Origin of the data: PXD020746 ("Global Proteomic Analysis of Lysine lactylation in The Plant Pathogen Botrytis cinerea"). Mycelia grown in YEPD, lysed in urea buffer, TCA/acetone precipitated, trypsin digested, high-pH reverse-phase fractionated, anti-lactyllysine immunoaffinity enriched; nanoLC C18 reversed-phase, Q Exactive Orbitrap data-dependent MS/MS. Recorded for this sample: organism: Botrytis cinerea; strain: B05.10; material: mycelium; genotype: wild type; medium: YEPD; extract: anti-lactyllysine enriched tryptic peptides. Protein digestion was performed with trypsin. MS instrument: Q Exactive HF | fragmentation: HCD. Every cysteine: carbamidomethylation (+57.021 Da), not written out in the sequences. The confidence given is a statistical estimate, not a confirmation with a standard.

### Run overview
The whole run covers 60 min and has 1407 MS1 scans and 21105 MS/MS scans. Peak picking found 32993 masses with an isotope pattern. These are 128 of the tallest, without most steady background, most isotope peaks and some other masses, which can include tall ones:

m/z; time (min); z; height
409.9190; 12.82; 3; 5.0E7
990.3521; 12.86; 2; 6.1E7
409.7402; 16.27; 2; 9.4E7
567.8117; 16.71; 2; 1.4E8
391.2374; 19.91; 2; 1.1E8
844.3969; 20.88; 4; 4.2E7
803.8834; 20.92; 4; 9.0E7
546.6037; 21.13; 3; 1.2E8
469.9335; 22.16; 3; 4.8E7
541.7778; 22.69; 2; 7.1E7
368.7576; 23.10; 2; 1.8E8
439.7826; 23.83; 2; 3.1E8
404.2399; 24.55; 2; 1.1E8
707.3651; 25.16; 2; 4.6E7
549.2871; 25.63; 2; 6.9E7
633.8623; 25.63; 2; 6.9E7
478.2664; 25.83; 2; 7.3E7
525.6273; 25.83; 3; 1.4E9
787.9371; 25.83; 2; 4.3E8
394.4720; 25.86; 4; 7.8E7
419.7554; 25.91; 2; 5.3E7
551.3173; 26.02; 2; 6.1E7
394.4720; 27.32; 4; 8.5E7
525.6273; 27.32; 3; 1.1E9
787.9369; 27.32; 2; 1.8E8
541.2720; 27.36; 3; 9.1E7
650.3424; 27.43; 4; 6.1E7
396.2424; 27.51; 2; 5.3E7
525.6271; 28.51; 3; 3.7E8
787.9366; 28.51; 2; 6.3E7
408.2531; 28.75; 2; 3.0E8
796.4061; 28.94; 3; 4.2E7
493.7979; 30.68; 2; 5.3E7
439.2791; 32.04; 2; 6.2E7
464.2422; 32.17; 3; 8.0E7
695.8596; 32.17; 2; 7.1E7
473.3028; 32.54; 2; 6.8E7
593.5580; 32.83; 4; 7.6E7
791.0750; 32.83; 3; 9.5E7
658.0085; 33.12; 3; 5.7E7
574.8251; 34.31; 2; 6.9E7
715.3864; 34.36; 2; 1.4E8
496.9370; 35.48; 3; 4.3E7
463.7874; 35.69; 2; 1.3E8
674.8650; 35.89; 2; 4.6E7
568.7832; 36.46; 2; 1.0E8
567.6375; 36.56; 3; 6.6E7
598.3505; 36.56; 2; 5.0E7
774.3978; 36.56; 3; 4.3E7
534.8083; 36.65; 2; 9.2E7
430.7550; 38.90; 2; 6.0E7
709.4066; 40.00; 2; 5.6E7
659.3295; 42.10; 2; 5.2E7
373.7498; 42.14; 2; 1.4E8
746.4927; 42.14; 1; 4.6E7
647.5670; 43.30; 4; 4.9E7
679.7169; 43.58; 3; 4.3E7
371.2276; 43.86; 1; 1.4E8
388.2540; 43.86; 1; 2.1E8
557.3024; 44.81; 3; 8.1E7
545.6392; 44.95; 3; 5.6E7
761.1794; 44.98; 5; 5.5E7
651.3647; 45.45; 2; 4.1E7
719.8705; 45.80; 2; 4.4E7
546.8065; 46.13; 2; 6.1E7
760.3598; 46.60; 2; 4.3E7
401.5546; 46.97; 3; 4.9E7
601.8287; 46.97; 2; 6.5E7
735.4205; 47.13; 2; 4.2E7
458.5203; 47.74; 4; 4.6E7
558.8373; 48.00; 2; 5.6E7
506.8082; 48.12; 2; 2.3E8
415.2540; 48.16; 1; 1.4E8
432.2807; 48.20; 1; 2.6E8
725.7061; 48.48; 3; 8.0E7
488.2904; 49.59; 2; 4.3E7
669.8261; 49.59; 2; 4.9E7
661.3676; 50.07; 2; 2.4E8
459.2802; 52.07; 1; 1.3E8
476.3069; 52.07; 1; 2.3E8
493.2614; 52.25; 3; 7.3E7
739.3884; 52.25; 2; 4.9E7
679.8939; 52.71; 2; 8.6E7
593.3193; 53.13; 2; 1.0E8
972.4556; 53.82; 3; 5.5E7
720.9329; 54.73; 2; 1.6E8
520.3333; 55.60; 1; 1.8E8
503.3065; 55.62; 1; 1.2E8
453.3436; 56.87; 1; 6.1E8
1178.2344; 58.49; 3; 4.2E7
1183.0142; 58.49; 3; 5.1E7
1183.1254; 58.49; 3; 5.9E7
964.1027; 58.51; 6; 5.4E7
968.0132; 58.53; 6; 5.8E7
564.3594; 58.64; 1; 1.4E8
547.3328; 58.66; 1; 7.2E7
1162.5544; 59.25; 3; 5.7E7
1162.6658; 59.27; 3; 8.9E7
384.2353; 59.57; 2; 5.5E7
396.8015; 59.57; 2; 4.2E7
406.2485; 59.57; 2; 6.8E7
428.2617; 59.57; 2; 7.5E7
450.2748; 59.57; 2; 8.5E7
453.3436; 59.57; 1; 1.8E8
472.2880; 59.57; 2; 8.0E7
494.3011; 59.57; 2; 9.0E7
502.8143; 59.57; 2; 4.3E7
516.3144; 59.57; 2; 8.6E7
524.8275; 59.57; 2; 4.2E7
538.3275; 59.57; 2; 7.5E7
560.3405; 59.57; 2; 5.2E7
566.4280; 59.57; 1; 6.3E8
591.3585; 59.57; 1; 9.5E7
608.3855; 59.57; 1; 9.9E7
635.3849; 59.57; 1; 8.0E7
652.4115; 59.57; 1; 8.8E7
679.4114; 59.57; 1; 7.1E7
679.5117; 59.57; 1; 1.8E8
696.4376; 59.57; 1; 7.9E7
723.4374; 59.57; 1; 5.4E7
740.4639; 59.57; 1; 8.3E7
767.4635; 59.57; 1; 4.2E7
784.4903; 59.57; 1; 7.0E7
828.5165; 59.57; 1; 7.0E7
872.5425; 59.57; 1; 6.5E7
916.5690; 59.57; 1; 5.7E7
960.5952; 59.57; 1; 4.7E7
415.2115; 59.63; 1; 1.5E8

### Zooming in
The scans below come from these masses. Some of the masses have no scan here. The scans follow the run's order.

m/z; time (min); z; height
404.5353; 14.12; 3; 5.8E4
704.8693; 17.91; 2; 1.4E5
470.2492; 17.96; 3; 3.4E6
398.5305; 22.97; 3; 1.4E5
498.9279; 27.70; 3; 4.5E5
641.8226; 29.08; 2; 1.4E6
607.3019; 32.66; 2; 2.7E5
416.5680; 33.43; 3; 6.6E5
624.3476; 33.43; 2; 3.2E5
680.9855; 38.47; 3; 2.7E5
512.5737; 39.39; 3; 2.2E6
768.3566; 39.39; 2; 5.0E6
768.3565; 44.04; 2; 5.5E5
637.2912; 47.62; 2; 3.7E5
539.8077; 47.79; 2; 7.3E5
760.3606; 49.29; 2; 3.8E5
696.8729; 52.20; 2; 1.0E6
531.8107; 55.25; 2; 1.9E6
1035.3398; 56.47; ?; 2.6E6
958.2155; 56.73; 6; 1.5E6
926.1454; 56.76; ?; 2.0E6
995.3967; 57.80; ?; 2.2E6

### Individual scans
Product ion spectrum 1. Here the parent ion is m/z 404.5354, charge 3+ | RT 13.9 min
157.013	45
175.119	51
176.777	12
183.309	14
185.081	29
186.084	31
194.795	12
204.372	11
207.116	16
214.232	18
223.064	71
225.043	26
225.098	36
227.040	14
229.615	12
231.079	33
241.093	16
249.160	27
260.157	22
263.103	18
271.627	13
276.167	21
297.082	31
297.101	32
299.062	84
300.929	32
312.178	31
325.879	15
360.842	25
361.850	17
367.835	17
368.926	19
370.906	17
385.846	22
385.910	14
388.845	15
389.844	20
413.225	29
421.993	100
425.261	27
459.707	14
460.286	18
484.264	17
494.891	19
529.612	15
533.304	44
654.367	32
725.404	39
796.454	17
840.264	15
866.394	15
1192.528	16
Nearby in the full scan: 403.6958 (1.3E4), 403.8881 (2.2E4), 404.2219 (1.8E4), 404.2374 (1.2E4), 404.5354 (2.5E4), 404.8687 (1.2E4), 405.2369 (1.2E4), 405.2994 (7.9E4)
Peak annotations: 175.119 = y1, 207.116 = y3²⁺, 263.103 = b2, 276.167 = y2, 413.225 = y3, 484.264 = y4, 654.367 = y6, 725.404 = y7
Best candidate: FDSHAGIAHTR (confidence 99%)

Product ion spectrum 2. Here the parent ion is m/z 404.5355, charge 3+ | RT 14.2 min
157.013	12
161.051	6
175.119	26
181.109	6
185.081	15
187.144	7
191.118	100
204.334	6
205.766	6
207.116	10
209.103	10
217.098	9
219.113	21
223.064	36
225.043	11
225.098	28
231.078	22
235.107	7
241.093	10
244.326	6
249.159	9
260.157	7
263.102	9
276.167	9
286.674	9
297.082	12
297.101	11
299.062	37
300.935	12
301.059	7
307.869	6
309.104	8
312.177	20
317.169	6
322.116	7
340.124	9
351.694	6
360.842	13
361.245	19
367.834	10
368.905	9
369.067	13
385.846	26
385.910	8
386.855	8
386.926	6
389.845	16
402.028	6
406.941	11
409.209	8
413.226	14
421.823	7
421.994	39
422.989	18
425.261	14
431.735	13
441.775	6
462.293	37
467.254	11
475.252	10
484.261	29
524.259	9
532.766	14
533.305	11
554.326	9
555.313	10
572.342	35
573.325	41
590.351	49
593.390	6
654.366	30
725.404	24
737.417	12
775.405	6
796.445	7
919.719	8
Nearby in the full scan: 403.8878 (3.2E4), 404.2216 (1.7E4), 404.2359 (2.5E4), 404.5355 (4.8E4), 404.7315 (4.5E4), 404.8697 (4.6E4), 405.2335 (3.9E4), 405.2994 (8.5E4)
Same precursor as scan 1 and at about the same time. The peaks in common include scan 1's b2, y1, y2, y3, y3²⁺, y4, y6 and y7.
Peak annotations: 175.119 = y1, 207.116 = y3²⁺, 235.107 = a2, 263.102 = b2, 276.167 = y2, 317.169 = y9³⁺, 413.226 = y3, 431.735 = y8²⁺, 475.252 = y9²⁺, 484.261 = y4, 532.766 = y10²⁺, 654.366 = y6, 725.404 = y7
Best candidate: FDSHAGIAHTR (confidence 99%)

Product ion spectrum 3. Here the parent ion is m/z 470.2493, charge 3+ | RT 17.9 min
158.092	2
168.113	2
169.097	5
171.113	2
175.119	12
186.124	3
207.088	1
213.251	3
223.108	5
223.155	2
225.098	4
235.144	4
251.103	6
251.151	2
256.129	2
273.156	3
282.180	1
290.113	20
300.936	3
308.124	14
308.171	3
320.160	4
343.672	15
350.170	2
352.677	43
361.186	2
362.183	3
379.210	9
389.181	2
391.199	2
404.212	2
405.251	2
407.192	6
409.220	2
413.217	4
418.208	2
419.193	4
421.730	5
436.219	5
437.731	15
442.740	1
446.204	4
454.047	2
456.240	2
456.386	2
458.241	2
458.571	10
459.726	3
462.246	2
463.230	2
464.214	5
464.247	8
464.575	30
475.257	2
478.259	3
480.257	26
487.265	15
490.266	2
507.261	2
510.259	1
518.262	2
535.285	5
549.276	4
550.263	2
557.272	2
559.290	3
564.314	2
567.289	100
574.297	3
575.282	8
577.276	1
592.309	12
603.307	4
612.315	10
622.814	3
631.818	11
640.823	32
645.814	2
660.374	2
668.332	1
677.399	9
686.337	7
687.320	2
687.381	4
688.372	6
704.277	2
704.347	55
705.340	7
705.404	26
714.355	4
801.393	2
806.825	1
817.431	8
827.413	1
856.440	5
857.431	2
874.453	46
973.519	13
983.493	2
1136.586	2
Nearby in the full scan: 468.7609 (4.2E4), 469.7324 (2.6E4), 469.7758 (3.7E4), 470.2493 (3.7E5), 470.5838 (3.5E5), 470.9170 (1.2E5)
Peak annotations: 158.092 = y1-NH3, 168.113 = b2-H2O, 169.097 = b2-NH3, 171.113 = int. GI, 175.119 = y1, 186.124 = b2, 207.088 = int. HS-H2O, 223.108 = int. SY-CO, 223.155 = int. IH-CO, 225.098 = int. HS, 251.103 = int. SY, 251.151 = int. IH, 256.129 = b3-NH3, 273.156 = b3, 290.113 = int. GSY-H2O, 308.124 = int. GSY, 308.171 = int. GIH, 320.160 = int. YVG, 343.672 = y6-H2O²⁺, 350.170 = int. SYV, 352.677 = y6²⁺, 362.183 = y3-NH3, 379.210 = y3, 407.192 = int. GSYV, 409.220 = y7²⁺, 413.217 = b8-NH3²⁺, 418.208 = b4-H2O, 419.193 = b4-NH3, 421.730 = b8²⁺, 436.219 = b4, 437.731 = y8²⁺, 456.240 = b9-H2O²⁺, 462.246 = y4-H2O, 463.230 = y4-NH3, 464.247 = precursor-H2O³⁺, 464.575 = precursor-NH3³⁺, 478.259 = y9-H2O²⁺, 480.257 = y4, 487.265 = y9²⁺, 507.261 = b10-NH3²⁺, 518.262 = b5-NH3, 535.285 = b5, 549.276 = y5-H2O, 550.263 = y5-NH3, 564.314 = a6, 567.289 = y5, 574.297 = b6-H2O, 575.282 = b6-NH3, 592.309 = b6, 603.307 = y11-H2O²⁺, 612.315 = y11²⁺, 631.818 = y12-H2O²⁺, 640.823 = y12²⁺, 686.337 = y6-H2O, 687.320 = y6-NH3, 687.381 = b7-H2O, 688.372 = b7-NH3, 704.347 = y6, 817.431 = y7, 856.440 = y8-H2O, 857.431 = y8-NH3, 874.453 = y8, 973.519 = y9, 1136.586 = y10
Best candidate: KGSYVGIHSTGFR (confidence 99%)

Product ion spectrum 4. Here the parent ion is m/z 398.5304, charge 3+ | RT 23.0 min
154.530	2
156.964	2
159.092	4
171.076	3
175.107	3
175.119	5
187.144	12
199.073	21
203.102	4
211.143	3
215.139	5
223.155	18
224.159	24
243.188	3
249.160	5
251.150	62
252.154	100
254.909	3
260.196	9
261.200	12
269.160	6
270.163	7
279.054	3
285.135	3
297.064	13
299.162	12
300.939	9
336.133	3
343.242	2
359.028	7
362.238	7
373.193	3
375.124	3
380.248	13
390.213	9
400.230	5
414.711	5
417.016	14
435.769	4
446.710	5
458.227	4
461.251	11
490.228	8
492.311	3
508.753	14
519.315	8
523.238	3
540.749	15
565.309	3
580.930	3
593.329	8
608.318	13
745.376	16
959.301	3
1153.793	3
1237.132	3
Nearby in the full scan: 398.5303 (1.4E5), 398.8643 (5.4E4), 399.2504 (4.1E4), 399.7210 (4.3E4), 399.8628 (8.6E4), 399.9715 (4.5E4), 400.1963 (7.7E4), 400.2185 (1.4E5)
Peak annotations: 159.092 = imm W, 187.144 = a2, 215.139 = b2, 373.193 = y6²⁺, 390.213 = y3, 414.711 = y7-CH4SO²⁺, 446.710 = y7²⁺, 458.227 = y8-CH4SO²⁺, 461.251 = y4, 490.228 = y8²⁺, 508.753 = y9-CH4SO²⁺, 540.749 = y9²⁺, 608.318 = y5, 745.376 = y6
Best candidate: ITSM(ox)HFAGWK (confidence 99%)

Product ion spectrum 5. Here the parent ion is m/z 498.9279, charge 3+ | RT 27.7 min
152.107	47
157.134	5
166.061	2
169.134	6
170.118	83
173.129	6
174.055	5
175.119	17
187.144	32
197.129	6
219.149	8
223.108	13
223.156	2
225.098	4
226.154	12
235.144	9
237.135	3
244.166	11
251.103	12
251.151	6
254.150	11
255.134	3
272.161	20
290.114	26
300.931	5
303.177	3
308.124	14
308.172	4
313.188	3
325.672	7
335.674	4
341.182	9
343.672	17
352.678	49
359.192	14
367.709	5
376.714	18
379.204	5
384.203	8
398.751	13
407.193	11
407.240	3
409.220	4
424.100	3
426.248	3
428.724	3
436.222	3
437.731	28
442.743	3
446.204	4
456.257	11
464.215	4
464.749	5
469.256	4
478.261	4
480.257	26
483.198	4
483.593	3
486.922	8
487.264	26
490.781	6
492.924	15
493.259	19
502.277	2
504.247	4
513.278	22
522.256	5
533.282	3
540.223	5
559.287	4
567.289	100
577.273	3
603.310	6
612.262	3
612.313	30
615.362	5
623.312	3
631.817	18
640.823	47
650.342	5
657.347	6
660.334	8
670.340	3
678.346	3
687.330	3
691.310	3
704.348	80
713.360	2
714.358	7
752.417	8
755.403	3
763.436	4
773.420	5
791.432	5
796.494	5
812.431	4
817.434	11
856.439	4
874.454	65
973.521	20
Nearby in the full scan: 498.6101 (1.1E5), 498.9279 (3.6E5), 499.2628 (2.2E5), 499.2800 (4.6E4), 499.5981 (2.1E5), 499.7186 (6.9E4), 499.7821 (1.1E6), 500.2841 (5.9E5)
Against scan 3, this peptide measures about 86.04 Da heavier. Shared peaks include that scan's y7, y7²⁺, y8, y8²⁺, y9, y9²⁺, y11²⁺ and y12²⁺. Shifted by that mass, divided by the ion's charge: that scan's b2 to 272.161, b3 to 359.192, b4 to 522.256, b6 to 678.346, b8²⁺ to 464.749.
Peak annotations: 175.119 = y1, 187.144 = a1, 223.108 = int. SY-CO, 223.156 = int. IH-CO, 225.098 = int. HS, 244.166 = a2, 251.103 = int. SY, 251.151 = int. IH, 254.150 = b2-H2O, 255.134 = b2-NH3, 272.161 = b2, 290.114 = int. GSY-H2O, 308.124 = int. GSY, 308.172 = int. GIH, 341.182 = b3-H2O, 343.672 = y6-H2O²⁺, 352.678 = y6²⁺, 359.192 = b3, 407.193 = int. GSYV, 407.240 = int. VGIH, 409.220 = y7²⁺, 428.724 = y8-H2O²⁺, 437.731 = y8²⁺, 464.749 = b8²⁺, 478.261 = y9-H2O²⁺, 480.257 = y4, 487.264 = y9²⁺, 492.924 = precursor-H2O³⁺, 493.259 = precursor-H2O³⁺ 13C, 504.247 = b4-H2O, 522.256 = b4, 567.289 = y5, 603.310 = b5-H2O, 612.313 = y11²⁺, 631.817 = y12-H2O²⁺, 640.823 = y12²⁺, 660.334 = b6-H2O, 678.346 = b6, 704.348 = y6, 763.436 = a7, 773.420 = b7-H2O, 791.432 = b7, 817.434 = y7, 856.439 = y8-H2O, 874.454 = y8, 973.521 = y9
Best candidate: K(hib)GSYVGIHSTGFR (confidence 90%)

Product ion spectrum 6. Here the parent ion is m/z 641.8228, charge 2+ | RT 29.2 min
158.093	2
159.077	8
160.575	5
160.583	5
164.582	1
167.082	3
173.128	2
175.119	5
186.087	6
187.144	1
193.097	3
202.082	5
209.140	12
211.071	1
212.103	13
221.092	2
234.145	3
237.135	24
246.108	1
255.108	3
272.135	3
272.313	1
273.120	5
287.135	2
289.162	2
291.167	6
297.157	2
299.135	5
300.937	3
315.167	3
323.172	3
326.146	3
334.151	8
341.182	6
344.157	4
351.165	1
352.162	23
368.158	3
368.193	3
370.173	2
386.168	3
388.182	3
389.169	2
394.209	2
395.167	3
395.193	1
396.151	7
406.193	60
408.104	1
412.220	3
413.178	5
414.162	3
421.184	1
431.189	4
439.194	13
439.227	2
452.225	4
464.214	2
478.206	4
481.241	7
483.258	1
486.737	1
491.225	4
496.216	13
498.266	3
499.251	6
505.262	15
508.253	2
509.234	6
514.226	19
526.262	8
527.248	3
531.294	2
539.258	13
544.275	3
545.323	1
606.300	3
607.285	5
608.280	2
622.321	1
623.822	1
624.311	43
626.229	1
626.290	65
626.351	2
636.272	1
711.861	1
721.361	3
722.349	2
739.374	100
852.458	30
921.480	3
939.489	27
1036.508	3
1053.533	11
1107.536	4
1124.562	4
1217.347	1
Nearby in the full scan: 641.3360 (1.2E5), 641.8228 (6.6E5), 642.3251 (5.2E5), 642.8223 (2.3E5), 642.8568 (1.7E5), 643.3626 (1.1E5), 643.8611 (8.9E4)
Peak annotations: 158.093 = y1-NH3, 159.077 = b2, 175.119 = y1, 186.087 = int. AN, 202.082 = int. NS, 212.103 = b3-H2O, 255.108 = int. ANS-H2O, 272.135 = y2-NH3, 273.120 = int. ANS, 287.135 = int. TAN, 289.162 = y2, 297.157 = int. NSI-H2O, 315.167 = int. NSI, 326.146 = b4-H2O, 344.157 = b4, 413.178 = b5-H2O, 414.162 = b5-NH3, 431.189 = b5, 452.225 = y3, 526.262 = b6-H2O, 527.248 = b6-NH3, 539.258 = y4, 544.275 = b6, 608.280 = y5-H2O, 626.290 = y5, 721.361 = y6-H2O, 722.349 = y6-NH3, 739.374 = y6, 852.458 = y7, 921.480 = y8-H2O, 939.489 = y8, 1036.508 = y9-NH3, 1053.533 = y9, 1107.536 = y10-NH3, 1124.562 = y10
Best candidate: GTANSIISSYNR (confidence 99%)

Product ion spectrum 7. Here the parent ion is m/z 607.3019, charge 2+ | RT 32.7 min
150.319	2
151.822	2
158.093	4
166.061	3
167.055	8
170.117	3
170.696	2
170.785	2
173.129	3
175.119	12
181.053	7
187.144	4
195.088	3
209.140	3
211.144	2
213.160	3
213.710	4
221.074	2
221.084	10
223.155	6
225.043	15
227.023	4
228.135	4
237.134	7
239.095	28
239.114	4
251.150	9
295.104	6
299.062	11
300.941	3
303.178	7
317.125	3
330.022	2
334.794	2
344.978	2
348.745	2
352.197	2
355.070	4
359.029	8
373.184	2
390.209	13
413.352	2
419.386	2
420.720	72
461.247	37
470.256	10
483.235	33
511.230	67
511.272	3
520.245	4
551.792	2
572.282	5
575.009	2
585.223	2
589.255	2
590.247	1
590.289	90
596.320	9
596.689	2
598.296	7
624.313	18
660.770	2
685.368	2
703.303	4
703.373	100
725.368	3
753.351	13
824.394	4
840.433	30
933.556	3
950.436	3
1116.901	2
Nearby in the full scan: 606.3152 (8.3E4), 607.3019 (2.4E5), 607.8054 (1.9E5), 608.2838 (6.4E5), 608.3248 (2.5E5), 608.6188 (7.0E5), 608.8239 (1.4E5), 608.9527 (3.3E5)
Peak annotations: 158.093 = y1-NH3, 175.119 = y1, 209.140 = int. VH-CO, 223.155 = int. HL-CO, 237.134 = int. VH, 251.150 = int. HL, 303.178 = y3, 373.184 = y4-NH3, 390.209 = y4, 420.720 = y8²⁺, 461.247 = y5, 470.256 = y9²⁺, 483.235 = a4, 511.230 = b4, 520.245 = b10²⁺, 572.282 = y6-H2O, 590.289 = y6, 596.320 = a5, 598.296 = precursor-H2O²⁺, 624.313 = b5, 685.368 = y7-H2O, 703.373 = y7, 753.351 = b6, 824.394 = b7, 840.433 = y8, 950.436 = b9-H2O
Best candidate: (pyro)-QYVHLEASGAR (confidence 99%)

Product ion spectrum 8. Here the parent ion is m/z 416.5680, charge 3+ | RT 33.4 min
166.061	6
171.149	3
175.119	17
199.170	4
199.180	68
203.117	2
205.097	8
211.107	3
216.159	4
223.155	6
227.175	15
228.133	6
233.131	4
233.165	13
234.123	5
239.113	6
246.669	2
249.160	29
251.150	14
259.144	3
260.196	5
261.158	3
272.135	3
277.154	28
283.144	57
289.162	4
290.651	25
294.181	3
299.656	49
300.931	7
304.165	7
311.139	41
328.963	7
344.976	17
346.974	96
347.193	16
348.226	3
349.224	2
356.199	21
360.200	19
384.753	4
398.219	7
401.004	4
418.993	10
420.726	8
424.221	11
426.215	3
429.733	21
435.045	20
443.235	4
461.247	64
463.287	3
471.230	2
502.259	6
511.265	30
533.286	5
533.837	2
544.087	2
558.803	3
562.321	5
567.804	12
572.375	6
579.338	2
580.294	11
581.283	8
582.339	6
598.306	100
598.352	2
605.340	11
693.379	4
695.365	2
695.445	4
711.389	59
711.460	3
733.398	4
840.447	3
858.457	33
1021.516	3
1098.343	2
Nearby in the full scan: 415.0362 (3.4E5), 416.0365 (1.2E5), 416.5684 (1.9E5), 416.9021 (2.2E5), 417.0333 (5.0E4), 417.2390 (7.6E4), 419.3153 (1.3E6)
Peak annotations: 175.119 = y1, 199.180 = a2, 223.155 = int. IH-CO, 227.175 = b2, 233.165 = int. FI-CO, 239.113 = int. HT, 249.160 = int. LY-CO, 251.150 = int. IH, 261.158 = int. FI, 272.135 = y2-NH3, 277.154 = int. LY, 283.144 = int. YF-CO, 289.162 = y2, 290.651 = y5-H2O²⁺, 299.656 = y5²⁺, 311.139 = int. YF, 347.193 = y6-H2O²⁺, 356.199 = y6²⁺, 360.200 = y3, 398.219 = int. FIH, 420.726 = y7-H2O²⁺, 424.221 = int. LYF, 429.733 = y7²⁺, 443.235 = y4-H2O, 461.247 = y4, 502.259 = y8-H2O²⁺, 511.265 = y8²⁺, 558.803 = y9-H2O²⁺, 567.804 = y9²⁺, 580.294 = y5-H2O, 581.283 = y5-NH3, 598.306 = y5, 693.379 = y6-H2O, 711.389 = y6, 840.447 = y7-H2O, 858.457 = y7, 1021.516 = y8
Best candidate: ILYFIHTANR (confidence 99%)

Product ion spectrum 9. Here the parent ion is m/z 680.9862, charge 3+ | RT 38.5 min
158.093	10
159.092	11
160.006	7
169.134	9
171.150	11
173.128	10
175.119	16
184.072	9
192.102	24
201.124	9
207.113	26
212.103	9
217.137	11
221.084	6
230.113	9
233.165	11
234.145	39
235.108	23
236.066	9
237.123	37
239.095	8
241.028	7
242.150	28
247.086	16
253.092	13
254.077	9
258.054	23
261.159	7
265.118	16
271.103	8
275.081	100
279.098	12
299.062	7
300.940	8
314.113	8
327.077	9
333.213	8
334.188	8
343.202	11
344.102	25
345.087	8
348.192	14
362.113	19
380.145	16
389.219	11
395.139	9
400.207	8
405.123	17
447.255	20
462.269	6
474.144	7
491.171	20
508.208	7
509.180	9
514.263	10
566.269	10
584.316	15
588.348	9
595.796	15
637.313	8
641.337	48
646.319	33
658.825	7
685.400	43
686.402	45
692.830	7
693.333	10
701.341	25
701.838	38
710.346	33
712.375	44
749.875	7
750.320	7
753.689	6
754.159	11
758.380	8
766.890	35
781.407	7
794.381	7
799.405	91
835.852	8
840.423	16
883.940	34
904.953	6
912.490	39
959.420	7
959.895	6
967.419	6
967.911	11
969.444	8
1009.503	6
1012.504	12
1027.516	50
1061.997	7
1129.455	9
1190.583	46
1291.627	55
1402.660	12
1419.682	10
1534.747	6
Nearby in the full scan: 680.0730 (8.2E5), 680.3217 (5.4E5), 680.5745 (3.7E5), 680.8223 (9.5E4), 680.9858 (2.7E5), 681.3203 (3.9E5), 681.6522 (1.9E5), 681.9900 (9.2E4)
Peak annotations: 173.128 = int. LS-CO, 201.124 = int. LS, 207.113 = int. SF-CO, 212.103 = int. QT-H2O, 230.113 = int. QT, 233.165 = int. FL-CO, 234.145 = y2, 235.108 = int. SF, 237.123 = int. TY-CO, 242.150 = int. LQ, 247.086 = a2, 258.054 = b2-NH3, 261.159 = int. FL, 265.118 = int. TY, 275.081 = b2, 279.098 = int. YD, 333.213 = y3, 344.102 = b3-H2O, 345.087 = b3-NH3, 348.192 = int. SFL, 362.113 = b3, 380.145 = int. TYD, 389.219 = int. FLQ, 395.139 = int. CSF, 400.207 = y8²⁺, 447.255 = y4, 491.171 = b4-H2O, 509.180 = b4, 514.263 = y10²⁺, 584.316 = y5, 595.796 = y11²⁺, 637.313 = y12-H2O²⁺, 641.337 = y6, 646.319 = y12²⁺, 701.341 = y13-H2O²⁺, 701.838 = y13-NH3²⁺, 710.346 = y13²⁺, 712.375 = y7, 750.320 = b6, 758.380 = y14-NH3²⁺, 766.890 = y14²⁺, 799.405 = y8, 840.423 = y15²⁺, 883.940 = y16²⁺, 912.490 = y9, 1009.503 = y10-H2O, 1027.516 = y10, 1129.455 = b9, 1190.583 = y11, 1291.627 = y12, 1402.660 = y13-NH3, 1419.682 = y13
Best candidate: NCSFLQTYDLSAGHNVSK (confidence 99%)

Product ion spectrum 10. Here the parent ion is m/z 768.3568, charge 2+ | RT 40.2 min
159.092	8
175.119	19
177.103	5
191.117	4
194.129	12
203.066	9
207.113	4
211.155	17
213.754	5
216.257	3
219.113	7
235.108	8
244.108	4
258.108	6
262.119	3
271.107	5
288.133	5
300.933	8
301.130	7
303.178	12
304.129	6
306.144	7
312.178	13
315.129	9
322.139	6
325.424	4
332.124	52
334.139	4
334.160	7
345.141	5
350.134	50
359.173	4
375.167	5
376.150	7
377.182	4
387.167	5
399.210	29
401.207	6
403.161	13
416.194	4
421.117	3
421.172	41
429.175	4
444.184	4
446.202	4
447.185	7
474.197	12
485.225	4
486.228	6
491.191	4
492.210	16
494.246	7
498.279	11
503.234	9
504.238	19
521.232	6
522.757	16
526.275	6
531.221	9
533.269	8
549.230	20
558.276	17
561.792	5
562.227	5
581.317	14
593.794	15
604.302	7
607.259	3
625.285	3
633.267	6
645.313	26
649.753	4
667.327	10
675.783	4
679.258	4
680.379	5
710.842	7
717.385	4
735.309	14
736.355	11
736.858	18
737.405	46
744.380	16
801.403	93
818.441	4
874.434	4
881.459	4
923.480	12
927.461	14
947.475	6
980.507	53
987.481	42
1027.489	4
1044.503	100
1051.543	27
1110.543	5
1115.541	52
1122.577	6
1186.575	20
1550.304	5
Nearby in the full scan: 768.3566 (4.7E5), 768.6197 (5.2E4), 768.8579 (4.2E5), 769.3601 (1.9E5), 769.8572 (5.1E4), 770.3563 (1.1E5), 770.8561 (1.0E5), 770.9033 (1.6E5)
Peak annotations: 159.092 = imm W, 175.119 = y1, 191.117 = int. FA-CO, 203.066 = b2, 207.113 = int. SF-CO, 219.113 = int. FA, 235.108 = int. SF, 244.108 = int. GW, 288.133 = int. SFA-H2O, 301.130 = int. GWG, 306.144 = int. SFA, 312.178 = y2, 322.139 = a3, 332.124 = b3-H2O, 350.134 = b3, 377.182 = int. SFAA, 399.210 = y3, 401.207 = y7²⁺, 403.161 = b4-H2O, 421.172 = b4, 474.197 = b5-H2O, 492.210 = b5, 494.246 = y8²⁺, 498.279 = y4, 521.232 = a6, 522.757 = y9²⁺, 526.275 = y10-CH4SO²⁺, 531.221 = b6-H2O, 549.230 = b6, 558.276 = y10²⁺, 561.792 = y11-CH4SO²⁺, 581.317 = y5-CH4SO, 593.794 = y11²⁺, 645.313 = y5, 667.327 = y12²⁺, 680.379 = y6-CH4SO, 710.842 = y13²⁺, 735.309 = b7, 736.355 = precursor-CH4SO²⁺, 736.858 = precursor-CH4SO²⁺ 13C, 737.405 = y7-CH4SO, 744.380 = y6, 801.403 = y7, 923.480 = y8-CH4SO, 980.507 = y9-CH4SO, 987.481 = y8, 1044.503 = y9, 1051.543 = y10-CH4SO, 1115.541 = y10, 1122.577 = y11-CH4SO, 1186.575 = y11
Best candidate: DSFAAGWGVM(ox)VSHR (confidence 99%)

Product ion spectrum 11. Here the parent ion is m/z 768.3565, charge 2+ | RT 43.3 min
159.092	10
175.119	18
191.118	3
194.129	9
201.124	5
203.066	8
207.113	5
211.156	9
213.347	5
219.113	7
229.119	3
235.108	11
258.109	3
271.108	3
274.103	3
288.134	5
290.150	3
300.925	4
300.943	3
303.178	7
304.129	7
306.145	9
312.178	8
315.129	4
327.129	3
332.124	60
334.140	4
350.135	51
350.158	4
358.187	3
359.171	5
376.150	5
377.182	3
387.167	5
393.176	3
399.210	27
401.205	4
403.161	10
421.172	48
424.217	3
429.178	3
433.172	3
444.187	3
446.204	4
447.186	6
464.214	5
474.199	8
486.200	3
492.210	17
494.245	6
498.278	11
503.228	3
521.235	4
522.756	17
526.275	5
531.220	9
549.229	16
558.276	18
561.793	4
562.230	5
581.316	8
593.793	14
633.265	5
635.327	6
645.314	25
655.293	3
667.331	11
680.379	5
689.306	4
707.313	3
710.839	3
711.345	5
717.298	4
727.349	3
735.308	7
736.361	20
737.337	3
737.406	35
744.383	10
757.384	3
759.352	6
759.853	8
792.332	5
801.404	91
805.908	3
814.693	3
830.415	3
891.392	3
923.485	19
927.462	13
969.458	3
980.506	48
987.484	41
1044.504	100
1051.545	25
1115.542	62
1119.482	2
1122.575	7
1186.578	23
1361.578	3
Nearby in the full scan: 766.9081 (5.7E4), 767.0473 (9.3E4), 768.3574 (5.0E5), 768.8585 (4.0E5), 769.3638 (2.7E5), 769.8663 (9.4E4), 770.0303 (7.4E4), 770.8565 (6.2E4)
Same precursor as scan 10, but 3 min later. Shared peaks include scan 10's y9, y9²⁺, y10, y10²⁺, y11, y11²⁺, y12²⁺ and y13²⁺.
Peak annotations: 159.092 = imm W, 175.119 = y1, 191.118 = int. FA-CO, 203.066 = b2, 207.113 = int. SF-CO, 219.113 = int. FA, 235.108 = int. SF, 288.134 = int. SFA-H2O, 290.150 = int. FAA, 306.145 = int. SFA, 312.178 = y2, 332.124 = b3-H2O, 350.135 = b3, 377.182 = int. SFAA, 393.176 = a4, 399.210 = y3, 401.205 = y7²⁺, 403.161 = b4-H2O, 421.172 = b4, 464.214 = a5, 474.199 = b5-H2O, 492.210 = b5, 494.245 = y8²⁺, 498.278 = y4, 521.235 = a6, 522.756 = y9²⁺, 526.275 = y10-CH4SO²⁺, 531.220 = b6-H2O, 549.229 = b6, 558.276 = y10²⁺, 561.793 = y11-CH4SO²⁺, 581.316 = y5-CH4SO, 593.793 = y11²⁺, 635.327 = y12-CH4SO²⁺, 645.314 = y5, 667.331 = y12²⁺, 707.313 = a7, 710.839 = y13²⁺, 711.345 = y13²⁺ 13C, 717.298 = b7-H2O, 727.349 = y6-NH3, 735.308 = b7, 736.361 = precursor-CH4SO²⁺, 737.406 = y7-CH4SO, 744.383 = y6, 759.352 = precursor-H2O²⁺, 759.853 = precursor-H2O²⁺ 13C, 792.332 = b8, 801.404 = y7, 891.392 = b9, 923.485 = y8-CH4SO, 980.506 = y9-CH4SO, 987.484 = y8, 1044.504 = y9, 1051.545 = y10-CH4SO, 1115.542 = y10, 1122.575 = y11-CH4SO, 1186.578 = y11
Best candidate: DSFAAGWGVM(ox)VSHR (confidence 99%)

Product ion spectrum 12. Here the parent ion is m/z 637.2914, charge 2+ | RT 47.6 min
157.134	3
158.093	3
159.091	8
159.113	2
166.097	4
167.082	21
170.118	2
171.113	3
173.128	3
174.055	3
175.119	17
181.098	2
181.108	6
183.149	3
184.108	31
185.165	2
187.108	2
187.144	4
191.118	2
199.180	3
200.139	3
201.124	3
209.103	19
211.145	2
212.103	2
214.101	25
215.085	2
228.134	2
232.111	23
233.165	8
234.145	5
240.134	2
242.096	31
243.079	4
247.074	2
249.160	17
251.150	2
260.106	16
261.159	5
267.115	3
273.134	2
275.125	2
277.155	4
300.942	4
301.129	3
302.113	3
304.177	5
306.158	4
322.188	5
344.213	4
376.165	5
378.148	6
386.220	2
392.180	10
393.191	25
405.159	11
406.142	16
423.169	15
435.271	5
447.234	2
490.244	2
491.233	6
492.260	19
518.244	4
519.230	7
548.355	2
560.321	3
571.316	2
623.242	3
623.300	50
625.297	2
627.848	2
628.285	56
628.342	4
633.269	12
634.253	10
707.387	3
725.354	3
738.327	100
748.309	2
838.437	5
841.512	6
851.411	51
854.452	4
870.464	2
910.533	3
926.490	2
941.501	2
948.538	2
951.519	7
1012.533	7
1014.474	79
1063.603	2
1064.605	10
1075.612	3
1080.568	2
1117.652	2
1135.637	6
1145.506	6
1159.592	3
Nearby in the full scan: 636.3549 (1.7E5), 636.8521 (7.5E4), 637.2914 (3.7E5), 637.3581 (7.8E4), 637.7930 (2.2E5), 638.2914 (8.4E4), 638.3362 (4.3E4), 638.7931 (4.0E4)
Peak annotations: 158.093 = y1-NH3, 159.113 = int. VS-CO, 175.119 = y1, 187.108 = int. VS, 232.111 = a2, 242.096 = b2-H2O, 243.079 = b2-NH3, 247.074 = int. DM, 249.160 = int. YI-CO, 260.106 = b2, 277.155 = int. YI, 306.158 = y2, 376.165 = y3-NH3, 392.180 = int. YID, 393.191 = y3, 405.159 = b3-H2O, 406.142 = b3-NH3, 423.169 = b3, 492.260 = y4, 518.244 = b4-H2O, 519.230 = b4-NH3, 623.300 = y5, 628.285 = precursor-H2O²⁺, 633.269 = b5-H2O, 634.253 = b5-NH3, 738.327 = y6, 851.411 = y7, 1014.474 = y8, 1145.506 = y9
Best candidate: QMYIDMVSMR (confidence 99%)

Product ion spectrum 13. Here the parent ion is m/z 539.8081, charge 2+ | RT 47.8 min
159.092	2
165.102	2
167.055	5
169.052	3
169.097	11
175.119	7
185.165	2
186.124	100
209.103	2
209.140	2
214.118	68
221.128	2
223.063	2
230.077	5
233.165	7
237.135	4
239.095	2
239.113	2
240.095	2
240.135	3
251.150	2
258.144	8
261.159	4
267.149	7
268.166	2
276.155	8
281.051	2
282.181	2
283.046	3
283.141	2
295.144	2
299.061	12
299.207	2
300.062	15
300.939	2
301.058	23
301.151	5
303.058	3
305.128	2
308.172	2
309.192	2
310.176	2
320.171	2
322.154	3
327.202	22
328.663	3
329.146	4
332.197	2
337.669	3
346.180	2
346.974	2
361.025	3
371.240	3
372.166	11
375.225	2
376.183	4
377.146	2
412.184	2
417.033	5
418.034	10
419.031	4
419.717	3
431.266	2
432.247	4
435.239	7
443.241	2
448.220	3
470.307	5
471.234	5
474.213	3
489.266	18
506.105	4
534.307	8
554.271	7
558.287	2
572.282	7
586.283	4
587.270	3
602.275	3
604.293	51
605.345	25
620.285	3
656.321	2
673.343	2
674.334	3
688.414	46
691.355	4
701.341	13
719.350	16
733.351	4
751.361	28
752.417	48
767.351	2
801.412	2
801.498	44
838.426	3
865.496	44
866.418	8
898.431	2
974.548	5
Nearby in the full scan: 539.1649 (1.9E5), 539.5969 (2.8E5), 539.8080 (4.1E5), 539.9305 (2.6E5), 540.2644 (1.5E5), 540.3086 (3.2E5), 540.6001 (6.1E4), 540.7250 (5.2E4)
Peak annotations: 175.119 = y1, 186.124 = a2, 214.118 = b2, 299.207 = a3, 305.128 = y2-NH3, 309.192 = b3-H2O, 310.176 = b3-NH3, 322.154 = y2, 327.202 = b3, 332.197 = int. IFA, 371.240 = y3-CH4SO, 431.266 = int. VIFA, 435.239 = y3, 470.307 = y4-CH4SO, 534.307 = y4, 605.345 = y5, 688.414 = y6-CH4SO, 752.417 = y6, 801.498 = y7-CH4SO, 865.496 = y7
Best candidate: NVIFAVIM(ox)R (confidence 99%)

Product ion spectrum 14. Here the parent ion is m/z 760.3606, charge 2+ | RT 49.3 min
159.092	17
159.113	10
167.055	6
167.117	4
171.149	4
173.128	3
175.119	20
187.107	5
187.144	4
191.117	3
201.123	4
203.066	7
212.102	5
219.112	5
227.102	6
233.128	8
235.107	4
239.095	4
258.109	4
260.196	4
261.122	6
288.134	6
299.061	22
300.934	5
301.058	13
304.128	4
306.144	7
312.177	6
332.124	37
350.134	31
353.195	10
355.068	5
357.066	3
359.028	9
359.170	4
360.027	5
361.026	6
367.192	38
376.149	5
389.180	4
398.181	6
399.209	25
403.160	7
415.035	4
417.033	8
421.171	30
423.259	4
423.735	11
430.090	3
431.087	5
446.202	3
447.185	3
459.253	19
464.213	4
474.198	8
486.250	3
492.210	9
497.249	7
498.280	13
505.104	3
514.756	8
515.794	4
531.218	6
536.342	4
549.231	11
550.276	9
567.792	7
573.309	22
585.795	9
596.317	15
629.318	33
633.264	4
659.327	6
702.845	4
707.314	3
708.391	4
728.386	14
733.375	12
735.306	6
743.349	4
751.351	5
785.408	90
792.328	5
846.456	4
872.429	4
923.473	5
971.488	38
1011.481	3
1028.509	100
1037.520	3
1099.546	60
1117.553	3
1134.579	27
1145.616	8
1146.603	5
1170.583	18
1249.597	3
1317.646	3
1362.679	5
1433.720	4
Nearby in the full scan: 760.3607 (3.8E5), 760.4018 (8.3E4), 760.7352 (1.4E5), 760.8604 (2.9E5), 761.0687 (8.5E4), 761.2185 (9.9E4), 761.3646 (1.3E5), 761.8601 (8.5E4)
Relative to scan 11, the neutral mass is about 15.99 Da lighter. The peaks in common include scan 11's b5, b6, b7, b8, y1, y2, y3 and y4. Moved by the same mass, divided by the ion's charge: that scan's y5 to 629.318, y6 to 728.386, y7 to 785.408, y8 to 971.488, y8²⁺ to 486.250.
Peak annotations: 159.092 = imm W, 159.113 = int. VS-CO, 175.119 = y1, 187.107 = int. VS, 191.117 = int. FA-CO, 203.066 = b2, 219.112 = int. FA, 235.107 = int. SF, 288.134 = int. SFA-H2O, 306.144 = int. SFA, 312.177 = y2, 332.124 = b3-H2O, 350.134 = b3, 399.209 = y3, 403.160 = b4-H2O, 421.171 = b4, 464.213 = a5, 474.198 = b5-H2O, 486.250 = y8²⁺, 492.210 = b5, 498.280 = y4, 514.756 = y9²⁺, 531.218 = b6-H2O, 549.231 = b6, 550.276 = y10²⁺, 585.795 = y11²⁺, 629.318 = y5, 659.327 = y12²⁺, 702.845 = y13²⁺, 707.314 = a7, 728.386 = y6, 735.306 = b7, 751.351 = precursor-H2O²⁺, 785.408 = y7, 792.328 = b8, 971.488 = y8, 1011.481 = y9-NH3, 1028.509 = y9, 1099.546 = y10, 1170.583 = y11, 1317.646 = y12
Best candidate: DSFAAGWGVMVSHR (confidence 99%)

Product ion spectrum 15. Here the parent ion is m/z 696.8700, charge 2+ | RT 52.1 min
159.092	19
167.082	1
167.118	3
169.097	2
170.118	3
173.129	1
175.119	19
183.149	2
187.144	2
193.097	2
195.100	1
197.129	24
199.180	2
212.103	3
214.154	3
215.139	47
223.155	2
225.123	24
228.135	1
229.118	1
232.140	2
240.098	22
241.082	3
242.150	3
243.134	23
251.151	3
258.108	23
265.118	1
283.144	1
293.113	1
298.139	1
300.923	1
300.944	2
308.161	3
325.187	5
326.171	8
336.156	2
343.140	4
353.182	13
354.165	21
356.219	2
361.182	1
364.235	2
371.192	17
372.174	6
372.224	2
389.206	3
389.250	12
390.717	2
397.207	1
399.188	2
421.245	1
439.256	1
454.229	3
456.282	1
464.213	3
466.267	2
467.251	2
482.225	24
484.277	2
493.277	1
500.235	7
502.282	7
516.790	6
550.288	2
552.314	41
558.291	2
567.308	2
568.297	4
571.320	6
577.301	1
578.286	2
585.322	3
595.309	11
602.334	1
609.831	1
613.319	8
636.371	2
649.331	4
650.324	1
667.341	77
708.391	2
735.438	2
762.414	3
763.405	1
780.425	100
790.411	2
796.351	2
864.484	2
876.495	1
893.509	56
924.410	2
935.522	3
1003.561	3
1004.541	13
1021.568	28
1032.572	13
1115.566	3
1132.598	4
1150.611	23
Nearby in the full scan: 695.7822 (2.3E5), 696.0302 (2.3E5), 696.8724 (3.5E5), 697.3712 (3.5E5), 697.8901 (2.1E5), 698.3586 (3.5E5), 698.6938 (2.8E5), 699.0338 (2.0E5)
Peak annotations: 175.119 = y1, 214.154 = int. QL-CO, 215.139 = a2, 225.123 = b2-H2O, 229.118 = int. LD, 240.098 = int. EQ-H2O, 242.150 = int. QL, 243.134 = b2, 258.108 = int. EQ, 353.182 = int. LEQ-H2O, 354.165 = b3-H2O, 371.192 = int. LEQ, 372.174 = b3, 372.224 = y2-NH3, 389.250 = y2, 390.717 = y5²⁺, 482.225 = b4-H2O, 484.277 = int. LEQL, 500.235 = b4, 502.282 = y7-H2O²⁺, 552.314 = y3, 585.322 = a5, 595.309 = b5-H2O, 613.319 = b5, 649.331 = y4-H2O, 667.341 = y4, 708.391 = b6-H2O, 762.414 = y5-H2O, 763.405 = y5-NH3, 780.425 = y5, 893.509 = y6, 1003.561 = y7-H2O, 1004.541 = y7-NH3, 1021.568 = y7, 1132.598 = y8-H2O, 1150.611 = y8
Best candidate: ELEQLLDYK(hib)R (confidence 90%)

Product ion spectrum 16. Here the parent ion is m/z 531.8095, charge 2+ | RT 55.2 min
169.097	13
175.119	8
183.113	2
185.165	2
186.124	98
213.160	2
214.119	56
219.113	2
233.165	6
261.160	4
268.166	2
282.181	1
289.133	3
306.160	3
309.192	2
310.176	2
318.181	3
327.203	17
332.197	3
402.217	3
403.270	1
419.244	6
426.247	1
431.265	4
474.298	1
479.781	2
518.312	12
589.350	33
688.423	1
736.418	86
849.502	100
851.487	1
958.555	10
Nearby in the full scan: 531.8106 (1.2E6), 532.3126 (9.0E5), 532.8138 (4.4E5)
Compared with scan 13, the neutral mass is about 16.00 Da lighter. Shared peaks include scan 13's b2, b3 and y1. Moved by the same mass: scan 13's y2 to 306.160, y3 to 419.244, y4 to 518.312, y5 to 589.350, y6 to 736.418.
Peak annotations: 175.119 = y1, 185.165 = int. VI-CO, 186.124 = a2, 213.160 = int. VI, 214.119 = b2, 219.113 = int. FA, 233.165 = int. IF-CO, 261.160 = int. IF, 289.133 = y2-NH3, 306.160 = y2, 309.192 = b3-H2O, 310.176 = b3-NH3, 318.181 = int. FAV, 327.203 = b3, 332.197 = int. IFA, 402.217 = y3-NH3, 419.244 = y3, 431.265 = int. VIFA, 518.312 = y4, 589.350 = y5, 736.418 = y6, 849.502 = y7
Best candidate: NVIFAVIMR (confidence 99%)

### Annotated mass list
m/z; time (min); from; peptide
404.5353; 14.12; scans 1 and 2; FDSHAGIAHTR
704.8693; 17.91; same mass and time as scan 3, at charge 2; KGSYVGIHSTGFR
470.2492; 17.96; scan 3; KGSYVGIHSTGFR
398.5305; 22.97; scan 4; ITSM(ox)HFAGWK
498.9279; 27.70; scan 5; K(hib)GSYVGIHSTGFR
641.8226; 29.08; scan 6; GTANSIISSYNR
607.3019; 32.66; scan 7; (pyro)-QYVHLEASGAR
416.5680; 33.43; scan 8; ILYFIHTANR
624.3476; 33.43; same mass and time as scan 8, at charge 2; ILYFIHTANR
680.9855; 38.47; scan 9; NCSFLQTYDLSAGHNVSK
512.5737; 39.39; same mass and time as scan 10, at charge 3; DSFAAGWGVM(ox)VSHR
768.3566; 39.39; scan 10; DSFAAGWGVM(ox)VSHR
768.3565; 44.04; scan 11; DSFAAGWGVM(ox)VSHR
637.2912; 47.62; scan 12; QMYIDMVSMR
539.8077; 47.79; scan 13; NVIFAVIM(ox)R
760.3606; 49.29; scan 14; DSFAAGWGVMVSHR
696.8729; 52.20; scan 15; ELEQLLDYK(hib)R
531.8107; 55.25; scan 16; NVIFAVIMR
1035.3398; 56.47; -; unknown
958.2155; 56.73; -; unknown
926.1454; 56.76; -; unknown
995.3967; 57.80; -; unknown